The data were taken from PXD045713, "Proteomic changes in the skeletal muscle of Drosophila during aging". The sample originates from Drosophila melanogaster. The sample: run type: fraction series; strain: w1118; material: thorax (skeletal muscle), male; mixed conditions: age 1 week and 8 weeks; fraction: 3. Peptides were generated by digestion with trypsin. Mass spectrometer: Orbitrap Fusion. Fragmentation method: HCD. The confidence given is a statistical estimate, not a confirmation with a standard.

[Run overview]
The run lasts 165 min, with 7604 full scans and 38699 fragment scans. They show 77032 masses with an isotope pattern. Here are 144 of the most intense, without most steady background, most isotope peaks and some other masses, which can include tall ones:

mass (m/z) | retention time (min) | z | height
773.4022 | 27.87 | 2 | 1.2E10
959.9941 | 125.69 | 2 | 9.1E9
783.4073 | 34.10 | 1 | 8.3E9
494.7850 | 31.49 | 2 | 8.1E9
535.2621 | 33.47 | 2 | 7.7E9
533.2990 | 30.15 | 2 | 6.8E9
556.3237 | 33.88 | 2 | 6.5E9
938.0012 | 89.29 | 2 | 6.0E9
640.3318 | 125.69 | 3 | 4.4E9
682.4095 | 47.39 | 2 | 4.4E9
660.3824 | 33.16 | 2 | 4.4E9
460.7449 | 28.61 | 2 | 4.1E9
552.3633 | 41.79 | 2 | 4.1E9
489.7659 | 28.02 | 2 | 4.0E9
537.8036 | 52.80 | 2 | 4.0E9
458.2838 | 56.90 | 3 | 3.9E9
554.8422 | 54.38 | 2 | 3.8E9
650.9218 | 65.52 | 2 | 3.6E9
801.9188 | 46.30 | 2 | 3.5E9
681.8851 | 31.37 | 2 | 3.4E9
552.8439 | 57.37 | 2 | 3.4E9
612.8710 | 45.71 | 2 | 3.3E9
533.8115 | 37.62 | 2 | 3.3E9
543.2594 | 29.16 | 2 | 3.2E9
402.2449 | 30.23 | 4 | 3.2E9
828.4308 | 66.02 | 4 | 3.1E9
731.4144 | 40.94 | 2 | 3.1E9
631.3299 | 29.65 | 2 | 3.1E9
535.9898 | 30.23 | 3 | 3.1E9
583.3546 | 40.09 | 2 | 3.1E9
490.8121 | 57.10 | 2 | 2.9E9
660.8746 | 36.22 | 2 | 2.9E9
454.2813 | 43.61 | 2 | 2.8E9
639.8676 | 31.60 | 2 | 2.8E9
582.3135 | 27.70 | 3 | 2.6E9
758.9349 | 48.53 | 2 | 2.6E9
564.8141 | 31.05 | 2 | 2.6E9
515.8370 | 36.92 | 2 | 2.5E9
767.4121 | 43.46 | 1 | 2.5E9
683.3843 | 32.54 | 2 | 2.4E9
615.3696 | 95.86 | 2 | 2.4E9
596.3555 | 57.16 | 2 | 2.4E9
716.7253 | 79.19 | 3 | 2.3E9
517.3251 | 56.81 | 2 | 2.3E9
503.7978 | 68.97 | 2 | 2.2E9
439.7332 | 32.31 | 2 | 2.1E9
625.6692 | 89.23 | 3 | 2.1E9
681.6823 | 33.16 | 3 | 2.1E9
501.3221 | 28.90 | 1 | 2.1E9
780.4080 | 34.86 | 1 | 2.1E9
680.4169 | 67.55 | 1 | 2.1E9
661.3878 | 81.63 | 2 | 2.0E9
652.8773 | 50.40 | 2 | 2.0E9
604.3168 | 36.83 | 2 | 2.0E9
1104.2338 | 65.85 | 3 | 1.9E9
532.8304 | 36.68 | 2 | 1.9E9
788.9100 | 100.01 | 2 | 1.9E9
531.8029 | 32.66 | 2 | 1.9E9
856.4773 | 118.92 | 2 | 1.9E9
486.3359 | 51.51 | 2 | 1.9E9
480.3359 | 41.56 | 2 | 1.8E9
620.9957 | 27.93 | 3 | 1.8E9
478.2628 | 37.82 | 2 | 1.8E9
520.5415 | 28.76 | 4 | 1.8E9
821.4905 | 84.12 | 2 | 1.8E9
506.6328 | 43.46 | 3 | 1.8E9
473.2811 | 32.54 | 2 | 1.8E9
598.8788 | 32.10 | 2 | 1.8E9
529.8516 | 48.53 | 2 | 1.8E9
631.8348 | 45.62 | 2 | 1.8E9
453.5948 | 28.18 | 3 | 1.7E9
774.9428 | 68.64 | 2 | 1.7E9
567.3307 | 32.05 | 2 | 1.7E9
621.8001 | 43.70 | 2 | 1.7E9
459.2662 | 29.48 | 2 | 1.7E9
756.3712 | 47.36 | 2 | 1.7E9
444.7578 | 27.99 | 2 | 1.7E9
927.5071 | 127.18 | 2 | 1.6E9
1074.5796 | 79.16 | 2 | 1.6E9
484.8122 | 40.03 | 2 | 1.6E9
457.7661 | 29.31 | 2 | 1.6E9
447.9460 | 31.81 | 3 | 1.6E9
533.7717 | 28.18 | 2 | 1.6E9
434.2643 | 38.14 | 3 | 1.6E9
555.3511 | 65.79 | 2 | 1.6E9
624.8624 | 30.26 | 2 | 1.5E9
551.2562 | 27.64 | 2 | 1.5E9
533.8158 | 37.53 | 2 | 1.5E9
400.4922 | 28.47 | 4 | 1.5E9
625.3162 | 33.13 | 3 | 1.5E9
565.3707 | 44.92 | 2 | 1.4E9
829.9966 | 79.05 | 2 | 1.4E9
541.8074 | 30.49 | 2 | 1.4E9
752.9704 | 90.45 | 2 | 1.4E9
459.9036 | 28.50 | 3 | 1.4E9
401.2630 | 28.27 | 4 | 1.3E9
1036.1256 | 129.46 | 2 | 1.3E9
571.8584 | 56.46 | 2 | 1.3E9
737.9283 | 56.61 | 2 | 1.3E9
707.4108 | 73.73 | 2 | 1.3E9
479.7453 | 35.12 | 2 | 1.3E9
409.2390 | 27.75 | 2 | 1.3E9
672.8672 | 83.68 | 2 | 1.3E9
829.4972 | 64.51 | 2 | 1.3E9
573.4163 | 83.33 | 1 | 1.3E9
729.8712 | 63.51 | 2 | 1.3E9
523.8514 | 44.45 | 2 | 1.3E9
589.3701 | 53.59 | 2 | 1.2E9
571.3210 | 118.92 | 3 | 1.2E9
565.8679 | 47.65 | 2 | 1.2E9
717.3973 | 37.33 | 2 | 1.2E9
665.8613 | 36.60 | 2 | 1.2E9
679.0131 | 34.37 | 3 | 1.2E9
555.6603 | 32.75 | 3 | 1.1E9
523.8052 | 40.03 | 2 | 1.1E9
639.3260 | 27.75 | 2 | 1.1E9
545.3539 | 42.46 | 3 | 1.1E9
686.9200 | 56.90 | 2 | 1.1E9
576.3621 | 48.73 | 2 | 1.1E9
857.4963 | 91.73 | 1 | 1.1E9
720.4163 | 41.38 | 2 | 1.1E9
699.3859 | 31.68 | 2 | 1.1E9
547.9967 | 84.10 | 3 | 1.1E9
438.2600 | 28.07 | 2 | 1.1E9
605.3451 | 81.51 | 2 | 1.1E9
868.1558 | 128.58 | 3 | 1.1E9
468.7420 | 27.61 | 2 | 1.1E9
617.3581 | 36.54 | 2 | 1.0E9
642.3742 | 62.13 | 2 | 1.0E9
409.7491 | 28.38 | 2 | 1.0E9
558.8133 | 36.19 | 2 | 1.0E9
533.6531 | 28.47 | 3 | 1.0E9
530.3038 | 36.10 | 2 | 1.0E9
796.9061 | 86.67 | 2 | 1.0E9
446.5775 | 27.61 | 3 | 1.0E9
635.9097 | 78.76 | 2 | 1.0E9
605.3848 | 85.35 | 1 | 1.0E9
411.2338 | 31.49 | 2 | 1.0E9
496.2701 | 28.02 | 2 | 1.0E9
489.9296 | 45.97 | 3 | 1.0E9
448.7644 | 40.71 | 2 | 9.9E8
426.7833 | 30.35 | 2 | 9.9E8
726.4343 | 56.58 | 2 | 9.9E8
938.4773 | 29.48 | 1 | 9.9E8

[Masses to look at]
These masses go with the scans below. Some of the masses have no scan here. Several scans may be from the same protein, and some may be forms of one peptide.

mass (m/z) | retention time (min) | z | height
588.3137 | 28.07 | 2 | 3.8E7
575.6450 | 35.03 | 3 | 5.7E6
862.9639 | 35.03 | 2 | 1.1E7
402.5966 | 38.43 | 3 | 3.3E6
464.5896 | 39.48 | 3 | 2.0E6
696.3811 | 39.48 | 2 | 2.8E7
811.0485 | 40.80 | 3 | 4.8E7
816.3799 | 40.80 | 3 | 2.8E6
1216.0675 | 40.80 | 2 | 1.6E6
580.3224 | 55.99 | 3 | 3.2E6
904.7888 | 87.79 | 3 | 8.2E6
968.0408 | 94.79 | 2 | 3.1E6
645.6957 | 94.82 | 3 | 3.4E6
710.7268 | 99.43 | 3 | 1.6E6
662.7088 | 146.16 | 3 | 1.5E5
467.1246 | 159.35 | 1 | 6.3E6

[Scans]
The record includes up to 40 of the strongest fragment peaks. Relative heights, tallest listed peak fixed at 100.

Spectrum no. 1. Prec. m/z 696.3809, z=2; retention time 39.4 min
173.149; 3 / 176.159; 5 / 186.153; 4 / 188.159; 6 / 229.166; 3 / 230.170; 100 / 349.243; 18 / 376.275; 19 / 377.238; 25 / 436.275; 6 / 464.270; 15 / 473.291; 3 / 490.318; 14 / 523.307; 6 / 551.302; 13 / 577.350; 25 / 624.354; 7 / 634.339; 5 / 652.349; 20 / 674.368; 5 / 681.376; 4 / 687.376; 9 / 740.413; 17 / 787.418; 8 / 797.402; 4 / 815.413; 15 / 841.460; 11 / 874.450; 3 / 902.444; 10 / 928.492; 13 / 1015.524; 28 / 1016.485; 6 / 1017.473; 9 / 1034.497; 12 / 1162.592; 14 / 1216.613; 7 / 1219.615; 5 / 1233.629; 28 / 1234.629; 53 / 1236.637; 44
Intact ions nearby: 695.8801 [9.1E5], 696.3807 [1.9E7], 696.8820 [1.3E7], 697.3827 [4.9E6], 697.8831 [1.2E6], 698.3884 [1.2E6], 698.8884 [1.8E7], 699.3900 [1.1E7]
Annotation:
376.275 → y1
490.318 → y2
577.350 → y3
740.413 → y4
841.460 → y5
928.492 → y6
1015.524 → y7
377.238 → b1
464.270 → b2
551.302 → b3
652.349 → b4
815.413 → b5
902.444 → b6
1016.485 → b7
473.291 → y2-NH3
634.339 → b4-H2O
797.402 → b5-H2O
349.243 → a1
436.275 → a2
523.307 → a3
624.354 → a4
787.418 → a5
874.450 → a6
687.376 → parent-H2O^2+
230.170 → whole tag
Candidates:
1. [+229.1629]-FSSTYSNK[+229.1629] 0.99
From: GH11935p (Ostgamma, Q8SY53)

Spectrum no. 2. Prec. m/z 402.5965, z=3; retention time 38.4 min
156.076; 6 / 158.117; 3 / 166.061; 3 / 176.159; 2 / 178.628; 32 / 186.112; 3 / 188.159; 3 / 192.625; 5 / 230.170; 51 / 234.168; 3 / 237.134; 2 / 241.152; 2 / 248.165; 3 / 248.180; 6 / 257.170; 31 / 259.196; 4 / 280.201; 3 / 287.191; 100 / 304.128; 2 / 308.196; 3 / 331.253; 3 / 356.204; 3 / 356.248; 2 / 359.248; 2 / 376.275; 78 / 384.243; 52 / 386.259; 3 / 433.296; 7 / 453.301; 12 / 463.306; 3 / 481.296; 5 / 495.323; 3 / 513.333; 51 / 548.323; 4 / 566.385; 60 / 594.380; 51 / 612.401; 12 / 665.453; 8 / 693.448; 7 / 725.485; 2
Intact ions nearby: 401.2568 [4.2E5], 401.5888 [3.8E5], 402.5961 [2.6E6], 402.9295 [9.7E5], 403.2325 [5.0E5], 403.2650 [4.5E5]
Annotation:
376.275 → y1
513.333 → y2
257.170 → y2^2+
612.401 → y3
725.485 → y4
287.191 → b1
384.243 → b2
481.296 → b3
594.380 → b4
693.448 → b5
359.248 → y1-NH3
495.323 → y2-H2O
259.196 → a1
356.248 → a2
453.301 → a3
566.385 → a4
665.453 → a5
237.134 → int VH
308.196 → int PPL
230.170 → whole tag
Candidates:
1. [+229.1629]-GPPLVHK[+229.1629] 0.99
From: GH11935p (Ostgamma, Q8SY53)

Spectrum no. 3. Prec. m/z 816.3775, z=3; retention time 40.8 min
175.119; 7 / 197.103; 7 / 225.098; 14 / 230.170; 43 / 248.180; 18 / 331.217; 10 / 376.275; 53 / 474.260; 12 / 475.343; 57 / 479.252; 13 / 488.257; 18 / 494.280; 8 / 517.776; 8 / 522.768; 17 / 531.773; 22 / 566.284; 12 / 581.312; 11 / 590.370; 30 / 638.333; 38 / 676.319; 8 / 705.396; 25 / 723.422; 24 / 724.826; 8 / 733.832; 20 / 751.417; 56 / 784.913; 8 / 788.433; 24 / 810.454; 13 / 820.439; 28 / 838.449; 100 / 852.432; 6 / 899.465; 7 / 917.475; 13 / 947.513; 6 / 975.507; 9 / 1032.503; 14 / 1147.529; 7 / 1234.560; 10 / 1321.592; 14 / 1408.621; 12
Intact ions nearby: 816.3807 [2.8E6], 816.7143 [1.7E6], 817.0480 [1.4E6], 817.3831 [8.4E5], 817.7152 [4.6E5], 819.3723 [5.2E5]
Annotation:
376.275 → y1
475.343 → y2
590.370 → y3
705.396 → y4
852.432 → y5
331.217 → b1
494.280 → b2
581.312 → b3
638.333 → b4
751.417 → b5
838.449 → b6
975.507 → b7
488.257 → b7^2+
531.773 → b8^2+
676.319 → b11^2+
733.832 → b12^2+
788.433 → y5-CH4SO
917.475 → y6-CH4SO
1032.503 → y7-CH4SO
1147.529 → y8-CH4SO
1234.560 → y9-CH4SO
1321.592 → y10-CH4SO
1408.621 → y11-CH4SO
820.439 → b6-H2O
479.252 → b7-H2O^2+
522.768 → b8-H2O^2+
566.284 → b9-H2O^2+
724.826 → b12-H2O^2+
723.422 → a5
810.454 → a6
947.513 → a7
197.103 → int SH-CO
225.098 → int SH
230.170 → whole tag
Candidates:
1. [+229.1629]-TYSGLSHSSSDDEM[+15.9949]DDVK[+229.1629] 0.99
From: palmitoyl-protein hydrolase (CG18815-RA, C0PV64)

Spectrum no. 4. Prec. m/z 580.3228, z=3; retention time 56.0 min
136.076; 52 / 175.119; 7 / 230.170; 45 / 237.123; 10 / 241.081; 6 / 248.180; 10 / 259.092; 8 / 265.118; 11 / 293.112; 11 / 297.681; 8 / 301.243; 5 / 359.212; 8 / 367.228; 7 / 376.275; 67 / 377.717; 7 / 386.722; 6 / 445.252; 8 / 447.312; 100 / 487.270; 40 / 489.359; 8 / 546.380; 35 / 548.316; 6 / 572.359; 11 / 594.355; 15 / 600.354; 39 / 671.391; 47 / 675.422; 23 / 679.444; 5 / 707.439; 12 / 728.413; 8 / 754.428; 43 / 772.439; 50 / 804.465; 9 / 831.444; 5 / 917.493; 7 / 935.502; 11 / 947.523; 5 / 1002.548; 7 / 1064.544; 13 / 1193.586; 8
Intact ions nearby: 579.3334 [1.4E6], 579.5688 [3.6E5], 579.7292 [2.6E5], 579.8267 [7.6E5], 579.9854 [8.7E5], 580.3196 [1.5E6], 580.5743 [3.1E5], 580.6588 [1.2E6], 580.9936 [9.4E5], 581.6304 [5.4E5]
Annotation:
376.275 → y1
447.312 → y2
546.380 → y3
675.422 → y4
804.465 → y5
359.212 → b1
487.270 → b2
600.354 → b3
671.391 → b4
772.439 → b5
935.502 → b6
1064.544 → b7
1193.586 → b8
754.428 → b5-H2O
917.493 → b6-H2O
572.359 → a3
237.123 → int TY-CO
241.081 → int EE-H2O
259.092 → int EE
265.118 → int TY
293.112 → int YE
136.076 → immonium Y
230.170 → whole tag
Candidates:
1. [+229.1629]-EQIATYEEVAK[+229.1629] 0.99
From: Menage a trois, isoform A (metro, A1Z8G0)

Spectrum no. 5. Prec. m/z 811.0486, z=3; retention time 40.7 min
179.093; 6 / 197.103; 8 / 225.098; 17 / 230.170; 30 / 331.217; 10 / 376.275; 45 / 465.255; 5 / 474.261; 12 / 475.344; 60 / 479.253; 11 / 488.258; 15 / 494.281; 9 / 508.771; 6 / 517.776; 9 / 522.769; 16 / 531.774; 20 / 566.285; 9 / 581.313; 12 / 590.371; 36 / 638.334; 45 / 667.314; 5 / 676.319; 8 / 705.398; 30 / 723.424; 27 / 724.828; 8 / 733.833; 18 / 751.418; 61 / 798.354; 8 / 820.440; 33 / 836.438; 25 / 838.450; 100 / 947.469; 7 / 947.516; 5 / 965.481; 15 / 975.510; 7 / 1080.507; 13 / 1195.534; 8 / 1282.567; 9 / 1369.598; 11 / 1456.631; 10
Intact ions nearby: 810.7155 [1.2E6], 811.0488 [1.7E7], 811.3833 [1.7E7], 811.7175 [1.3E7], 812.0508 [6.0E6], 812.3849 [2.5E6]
Relative to scan 3, this peptide measures about 15.99 Da lighter. The peaks in common include that scan's b7^2+, b8^2+, b11^2+, b12^2+, y1, y2, y3 and y4. Shifted by that mass: scan 3's y5 to 836.438.
Annotation:
376.275 → y1
475.344 → y2
590.371 → y3
705.398 → y4
836.438 → y5
965.481 → y6
1080.507 → y7
1195.534 → y8
1282.567 → y9
1369.598 → y10
1456.631 → y11
331.217 → b1
494.281 → b2
581.313 → b3
638.334 → b4
751.418 → b5
838.450 → b6
975.510 → b7
488.258 → b7^2+
531.774 → b8^2+
676.319 → b11^2+
733.833 → b12^2+
798.354 → b13^2+
947.469 → y6-H2O
820.440 → b6-H2O
479.253 → b7-H2O^2+
522.769 → b8-H2O^2+
566.285 → b9-H2O^2+
667.314 → b11-H2O^2+
724.828 → b12-H2O^2+
723.424 → a5
947.516 → a7
197.103 → int SH-CO
225.098 → int SH
230.170 → whole tag
Candidates:
1. [+229.1629]-TYSGLSHSSSDDEMDDVK[+229.1629] 0.99
From: palmitoyl-protein hydrolase (CG18815-RA, C0PV64)

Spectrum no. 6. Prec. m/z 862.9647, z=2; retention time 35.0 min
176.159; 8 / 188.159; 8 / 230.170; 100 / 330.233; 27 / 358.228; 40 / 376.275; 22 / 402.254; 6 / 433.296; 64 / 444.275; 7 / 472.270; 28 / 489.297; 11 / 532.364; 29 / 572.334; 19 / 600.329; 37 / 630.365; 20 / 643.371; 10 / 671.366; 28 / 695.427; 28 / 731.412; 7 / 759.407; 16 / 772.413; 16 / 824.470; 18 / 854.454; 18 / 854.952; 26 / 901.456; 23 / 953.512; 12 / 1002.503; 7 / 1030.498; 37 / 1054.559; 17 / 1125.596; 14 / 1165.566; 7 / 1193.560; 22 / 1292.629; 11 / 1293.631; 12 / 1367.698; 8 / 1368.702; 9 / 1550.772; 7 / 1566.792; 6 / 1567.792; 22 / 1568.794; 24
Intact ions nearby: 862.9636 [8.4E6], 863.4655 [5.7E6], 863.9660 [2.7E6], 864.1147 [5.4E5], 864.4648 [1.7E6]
Annotation:
376.275 → y1
433.296 → y2
532.364 → y3
695.427 → y4
824.470 → y5
953.512 → y6
1054.559 → y7
1125.596 → y8
1367.698 → y10
358.228 → b1
472.270 → b2
600.329 → b3
671.366 → b4
772.413 → b5
901.456 → b6
1030.498 → b7
1193.560 → b8
1292.629 → b9
330.233 → a1
444.275 → a2
572.334 → a3
643.371 → a4
1002.503 → a7
1165.566 → a8
854.454 → parent-NH3^2+
230.170 → whole tag
854.952 → parent-NH3^2+ isotope
1293.631 → b9 isotope
1368.702 → y10 isotope
Candidates:
1. [+229.1629]-QNQATEEYVGK[+229.1629] 0.99
From: Nucleoprotein TPR (Mgtor, A1Z8P9)

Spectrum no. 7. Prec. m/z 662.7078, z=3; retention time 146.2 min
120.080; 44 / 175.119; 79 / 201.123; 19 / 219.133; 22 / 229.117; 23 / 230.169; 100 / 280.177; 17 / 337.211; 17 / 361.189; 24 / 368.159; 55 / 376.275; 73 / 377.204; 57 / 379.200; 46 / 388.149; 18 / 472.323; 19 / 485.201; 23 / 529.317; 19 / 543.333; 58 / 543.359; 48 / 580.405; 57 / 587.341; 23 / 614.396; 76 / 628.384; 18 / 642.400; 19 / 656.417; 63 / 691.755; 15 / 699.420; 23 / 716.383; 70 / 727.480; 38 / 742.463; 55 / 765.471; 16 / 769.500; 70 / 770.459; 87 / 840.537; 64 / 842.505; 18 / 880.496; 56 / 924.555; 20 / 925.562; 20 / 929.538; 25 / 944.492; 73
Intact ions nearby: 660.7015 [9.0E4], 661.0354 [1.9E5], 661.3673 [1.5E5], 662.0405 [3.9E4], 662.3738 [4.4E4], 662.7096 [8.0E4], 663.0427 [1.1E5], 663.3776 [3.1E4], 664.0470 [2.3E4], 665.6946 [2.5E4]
Annotation:
175.119 → y1
472.323 → y4
543.359 → y5
614.396 → y6
727.480 → y7
842.505 → y8
929.538 → y9
377.204 → b1
587.341 → b3
716.383 → b4
944.492 → b6
765.471 → b5-CH4SO
880.496 → b6-CH4SO
230.169 → whole tag
Candidates:
1. [+229.1629]-M[+15.9949]PLELDLSDLAAAILR 0.99
From: Msr-110, isoform C (Msr-110, Q8IQ63)

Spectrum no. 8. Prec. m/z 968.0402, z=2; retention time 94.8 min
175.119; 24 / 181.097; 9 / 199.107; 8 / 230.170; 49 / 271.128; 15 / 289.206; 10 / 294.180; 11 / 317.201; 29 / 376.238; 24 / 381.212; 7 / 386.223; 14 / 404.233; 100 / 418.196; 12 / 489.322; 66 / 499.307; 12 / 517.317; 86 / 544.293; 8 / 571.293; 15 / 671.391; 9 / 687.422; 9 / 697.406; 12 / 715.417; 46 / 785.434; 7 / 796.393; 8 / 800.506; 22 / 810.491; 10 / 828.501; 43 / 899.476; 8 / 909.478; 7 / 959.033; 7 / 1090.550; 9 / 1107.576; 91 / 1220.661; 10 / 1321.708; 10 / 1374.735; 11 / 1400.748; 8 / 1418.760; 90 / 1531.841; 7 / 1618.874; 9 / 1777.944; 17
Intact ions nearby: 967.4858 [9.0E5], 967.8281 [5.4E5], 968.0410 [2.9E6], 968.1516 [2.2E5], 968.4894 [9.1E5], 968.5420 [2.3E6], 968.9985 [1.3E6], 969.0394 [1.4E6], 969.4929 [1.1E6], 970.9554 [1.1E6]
Annotation:
175.119 → y1
796.393 → y7
909.478 → y8
1107.576 → y10
1220.661 → y11
1321.708 → y12
1418.760 → y13
1531.841 → y14
1618.874 → y15
317.201 → b1
404.233 → b2
517.317 → b3
715.417 → b5
828.501 → b6
1090.550 → y10-NH3
1400.748 → y13-H2O
386.223 → b2-H2O
499.307 → b3-H2O
697.406 → b5-H2O
810.491 → b6-H2O
289.206 → a1
376.238 → a2
489.322 → a3
687.422 → a5
800.506 → a6
959.033 → parent-H2O^2+
181.097 → int PT-H2O
199.107 → int PT
230.170 → whole tag
Candidates:
1. [+229.1629]-SSLPTIPTISYTVGNR 0.99
From: Oxidation resistance protein 1 (mtd, A0A0B4K620)

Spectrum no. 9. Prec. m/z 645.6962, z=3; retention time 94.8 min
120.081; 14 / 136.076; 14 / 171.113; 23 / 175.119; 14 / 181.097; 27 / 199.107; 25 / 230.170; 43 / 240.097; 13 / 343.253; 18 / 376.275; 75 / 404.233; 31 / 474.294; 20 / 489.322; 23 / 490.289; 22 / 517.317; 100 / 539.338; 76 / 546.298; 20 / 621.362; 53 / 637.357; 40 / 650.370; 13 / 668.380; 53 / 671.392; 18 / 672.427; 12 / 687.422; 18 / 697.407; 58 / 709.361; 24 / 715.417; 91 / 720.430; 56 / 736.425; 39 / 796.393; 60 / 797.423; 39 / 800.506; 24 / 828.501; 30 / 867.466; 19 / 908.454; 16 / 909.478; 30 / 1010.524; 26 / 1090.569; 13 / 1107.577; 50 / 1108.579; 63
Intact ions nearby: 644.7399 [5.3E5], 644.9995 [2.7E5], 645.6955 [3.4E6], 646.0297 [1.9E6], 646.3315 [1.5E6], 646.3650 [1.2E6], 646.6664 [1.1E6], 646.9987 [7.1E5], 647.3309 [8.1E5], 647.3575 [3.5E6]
The same neutral mass as scan 8, in a different charge state and at about the same time. Shared peaks include that scan's b2, b3, b5, b6, y1, y7, y8 and y10.
Annotation:
175.119 → y1
546.298 → y5
709.361 → y6
796.393 → y7
909.478 → y8
1010.524 → y9
1107.577 → y10
404.233 → b2
517.317 → b3
715.417 → b5
828.501 → b6
697.407 → b5-H2O
489.322 → a3
687.422 → a5
800.506 → a6
171.113 → int PT-CO
181.097 → int PT-H2O
199.107 → int PT
136.076 → immonium Y
230.170 → whole tag
1108.579 → y10 isotope
Candidates:
1. [+229.1629]-SSLPTIPTISYTVGNR 0.99
From: Oxidation resistance protein 1 (mtd, A0A0B4K620)

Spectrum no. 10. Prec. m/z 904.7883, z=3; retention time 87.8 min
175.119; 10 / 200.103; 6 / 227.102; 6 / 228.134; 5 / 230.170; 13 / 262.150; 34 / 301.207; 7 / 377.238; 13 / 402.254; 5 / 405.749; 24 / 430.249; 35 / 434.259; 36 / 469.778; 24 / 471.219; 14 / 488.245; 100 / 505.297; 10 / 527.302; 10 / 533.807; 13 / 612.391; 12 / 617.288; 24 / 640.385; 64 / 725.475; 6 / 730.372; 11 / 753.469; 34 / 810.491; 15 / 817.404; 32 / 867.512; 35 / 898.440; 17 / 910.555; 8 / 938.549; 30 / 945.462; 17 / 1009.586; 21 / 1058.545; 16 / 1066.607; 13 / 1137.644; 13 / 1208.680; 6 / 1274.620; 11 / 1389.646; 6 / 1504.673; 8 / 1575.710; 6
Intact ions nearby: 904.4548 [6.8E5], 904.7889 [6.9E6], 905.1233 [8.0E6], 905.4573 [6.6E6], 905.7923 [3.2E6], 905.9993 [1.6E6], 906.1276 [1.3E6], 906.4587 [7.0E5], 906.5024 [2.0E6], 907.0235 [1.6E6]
Annotation:
175.119 → y1
262.150 → y2
488.245 → y4
617.288 → y5
730.372 → y6
817.404 → y7
945.462 → y8
1058.545 → y9
1274.620 → y11
1389.646 → y12
1504.673 → y13
1575.710 → y14
301.207 → b1
430.249 → b2
527.302 → b3
640.385 → b4
753.469 → b5
810.491 → b6
867.512 → b7
938.549 → b8
1009.586 → b9
1066.607 → b10
1137.644 → b11
1208.680 → b12
471.219 → y4-NH3
402.254 → a2
612.391 → a4
725.475 → a5
910.555 → a8
200.103 → int GAA
227.102 → int EP
228.134 → int LGG
230.170 → whole tag
Candidates:
1. [+229.1629]-AEPLLGGAAGAADDSELQSLEPESR 0.99
From: Msr-110, isoform C (Msr-110, Q8IQ63)

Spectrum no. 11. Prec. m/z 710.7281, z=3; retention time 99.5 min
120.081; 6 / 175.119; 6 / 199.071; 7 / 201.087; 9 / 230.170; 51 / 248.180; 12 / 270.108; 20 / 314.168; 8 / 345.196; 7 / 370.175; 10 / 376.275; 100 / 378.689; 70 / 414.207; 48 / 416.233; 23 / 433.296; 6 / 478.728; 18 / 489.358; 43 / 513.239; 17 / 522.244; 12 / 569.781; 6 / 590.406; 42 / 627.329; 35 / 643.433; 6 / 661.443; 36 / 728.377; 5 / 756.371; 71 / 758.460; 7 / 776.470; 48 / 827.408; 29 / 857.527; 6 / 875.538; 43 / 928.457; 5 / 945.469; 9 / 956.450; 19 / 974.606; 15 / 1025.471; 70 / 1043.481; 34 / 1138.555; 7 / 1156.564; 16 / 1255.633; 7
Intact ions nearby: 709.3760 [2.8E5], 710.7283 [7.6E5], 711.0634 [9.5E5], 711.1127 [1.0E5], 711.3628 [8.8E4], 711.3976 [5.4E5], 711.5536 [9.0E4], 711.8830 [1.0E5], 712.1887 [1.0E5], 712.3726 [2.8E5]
Annotation:
376.275 → y1
489.358 → y2
590.406 → y3
661.443 → y4
776.470 → y5
875.538 → y6
974.606 → y7
345.196 → b1
416.233 → b2
627.329 → b4
756.371 → b5
827.408 → b6
956.450 → b7
1043.481 → b8
1156.564 → b9
1255.633 → b10
643.433 → y4-H2O
758.460 → y5-H2O
857.527 → y6-H2O
1025.471 → b8-H2O
1138.555 → b9-H2O
728.377 → a5
928.457 → a7
201.087 → int EA
314.168 → int VVD
230.170 → whole tag
Candidates:
1. [+229.1629]-DAPNEAESLVVDATLK[+229.1629] 0.99
From: LD09503p (CG4877, Q95RV6)

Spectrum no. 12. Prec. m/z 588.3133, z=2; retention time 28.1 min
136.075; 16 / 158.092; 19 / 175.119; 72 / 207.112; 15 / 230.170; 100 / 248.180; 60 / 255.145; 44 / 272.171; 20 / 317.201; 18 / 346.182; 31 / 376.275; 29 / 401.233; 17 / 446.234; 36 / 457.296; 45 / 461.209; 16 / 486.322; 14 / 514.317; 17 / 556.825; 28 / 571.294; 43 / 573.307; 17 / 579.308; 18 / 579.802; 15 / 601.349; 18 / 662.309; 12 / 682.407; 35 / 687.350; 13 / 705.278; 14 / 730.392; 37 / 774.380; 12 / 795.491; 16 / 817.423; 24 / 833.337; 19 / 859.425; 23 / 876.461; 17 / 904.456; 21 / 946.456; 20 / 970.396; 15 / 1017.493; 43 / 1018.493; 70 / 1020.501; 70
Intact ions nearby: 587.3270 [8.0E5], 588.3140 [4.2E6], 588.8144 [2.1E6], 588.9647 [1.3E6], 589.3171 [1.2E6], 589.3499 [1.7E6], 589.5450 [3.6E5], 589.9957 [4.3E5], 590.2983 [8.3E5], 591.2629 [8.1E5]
Annotation:
175.119 → y1
272.171 → y2
446.234 → y4
662.309 → y6
401.233 → b2
514.317 → b3
601.349 → b4
730.392 → b5
817.423 → b6
904.456 → b7
158.092 → y1-NH3
255.145 → y2-NH3
486.322 → a3
876.461 → a7
579.308 → parent-H2O^2+
579.802 → parent-NH3^2+
230.170 → whole tag
Candidates:
1. [+229.1629]-GNISESSPR 0.99
From: Nucleoprotein TPR (Mgtor, A1Z8P9)

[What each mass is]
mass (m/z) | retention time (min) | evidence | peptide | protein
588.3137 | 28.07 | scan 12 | [+229.1629]-GNISESSPR | Mgtor
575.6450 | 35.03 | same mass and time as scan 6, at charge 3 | [+229.1629]-QNQATEEYVGK[+229.1629] | Mgtor
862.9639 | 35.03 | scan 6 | [+229.1629]-QNQATEEYVGK[+229.1629] | Mgtor
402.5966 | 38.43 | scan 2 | [+229.1629]-GPPLVHK[+229.1629] | Ostgamma
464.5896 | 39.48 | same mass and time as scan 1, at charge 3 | [+229.1629]-FSSTYSNK[+229.1629] | Ostgamma
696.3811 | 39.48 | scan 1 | [+229.1629]-FSSTYSNK[+229.1629] | Ostgamma
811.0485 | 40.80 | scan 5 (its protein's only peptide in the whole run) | [+229.1629]-TYSGLSHSSSDDEMDDVK[+229.1629] | palmitoyl-protein hydrolase (C0PV64) (rests on one peptide)
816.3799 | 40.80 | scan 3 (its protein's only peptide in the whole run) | [+229.1629]-TYSGLSHSSSDDEM[+15.9949]DDVK[+229.1629] | palmitoyl-protein hydrolase (C0PV64) (rests on one peptide)
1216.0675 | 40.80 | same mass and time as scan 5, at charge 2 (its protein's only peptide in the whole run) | [+229.1629]-TYSGLSHSSSDDEMDDVK[+229.1629] | palmitoyl-protein hydrolase (C0PV64) (rests on one peptide)
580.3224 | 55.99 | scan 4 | [+229.1629]-EQIATYEEVAK[+229.1629] | metro
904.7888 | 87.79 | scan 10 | [+229.1629]-AEPLLGGAAGAADDSELQSLEPESR | Msr-110
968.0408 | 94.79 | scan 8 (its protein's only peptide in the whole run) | [+229.1629]-SSLPTIPTISYTVGNR | mtd (rests on one peptide)
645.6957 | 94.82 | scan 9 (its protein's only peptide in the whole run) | [+229.1629]-SSLPTIPTISYTVGNR | mtd (rests on one peptide)
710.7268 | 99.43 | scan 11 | [+229.1629]-DAPNEAESLVVDATLK[+229.1629] | LD09503p (Q95RV6)
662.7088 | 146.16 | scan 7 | [+229.1629]-M[+15.9949]PLELDLSDLAAAILR | Msr-110
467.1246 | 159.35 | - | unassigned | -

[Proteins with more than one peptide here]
- Scans 1 and 2: 2 peptides of GH11935p (Ostgamma, Q8SY53). These scans cover residues 103-110 and 238-244 of its 330 residues.
- Scans 6 and 12: 2 peptides of Nucleoprotein TPR (Mgtor, A1Z8P9). These scans cover residues 260-270 and 1640-1648 of its 2346 residues.
- Scans 7 and 10: 2 peptides of Msr-110, isoform C (Msr-110, Q8IQ63). These scans cover residues 120-144 and 178-193 of its 625 residues.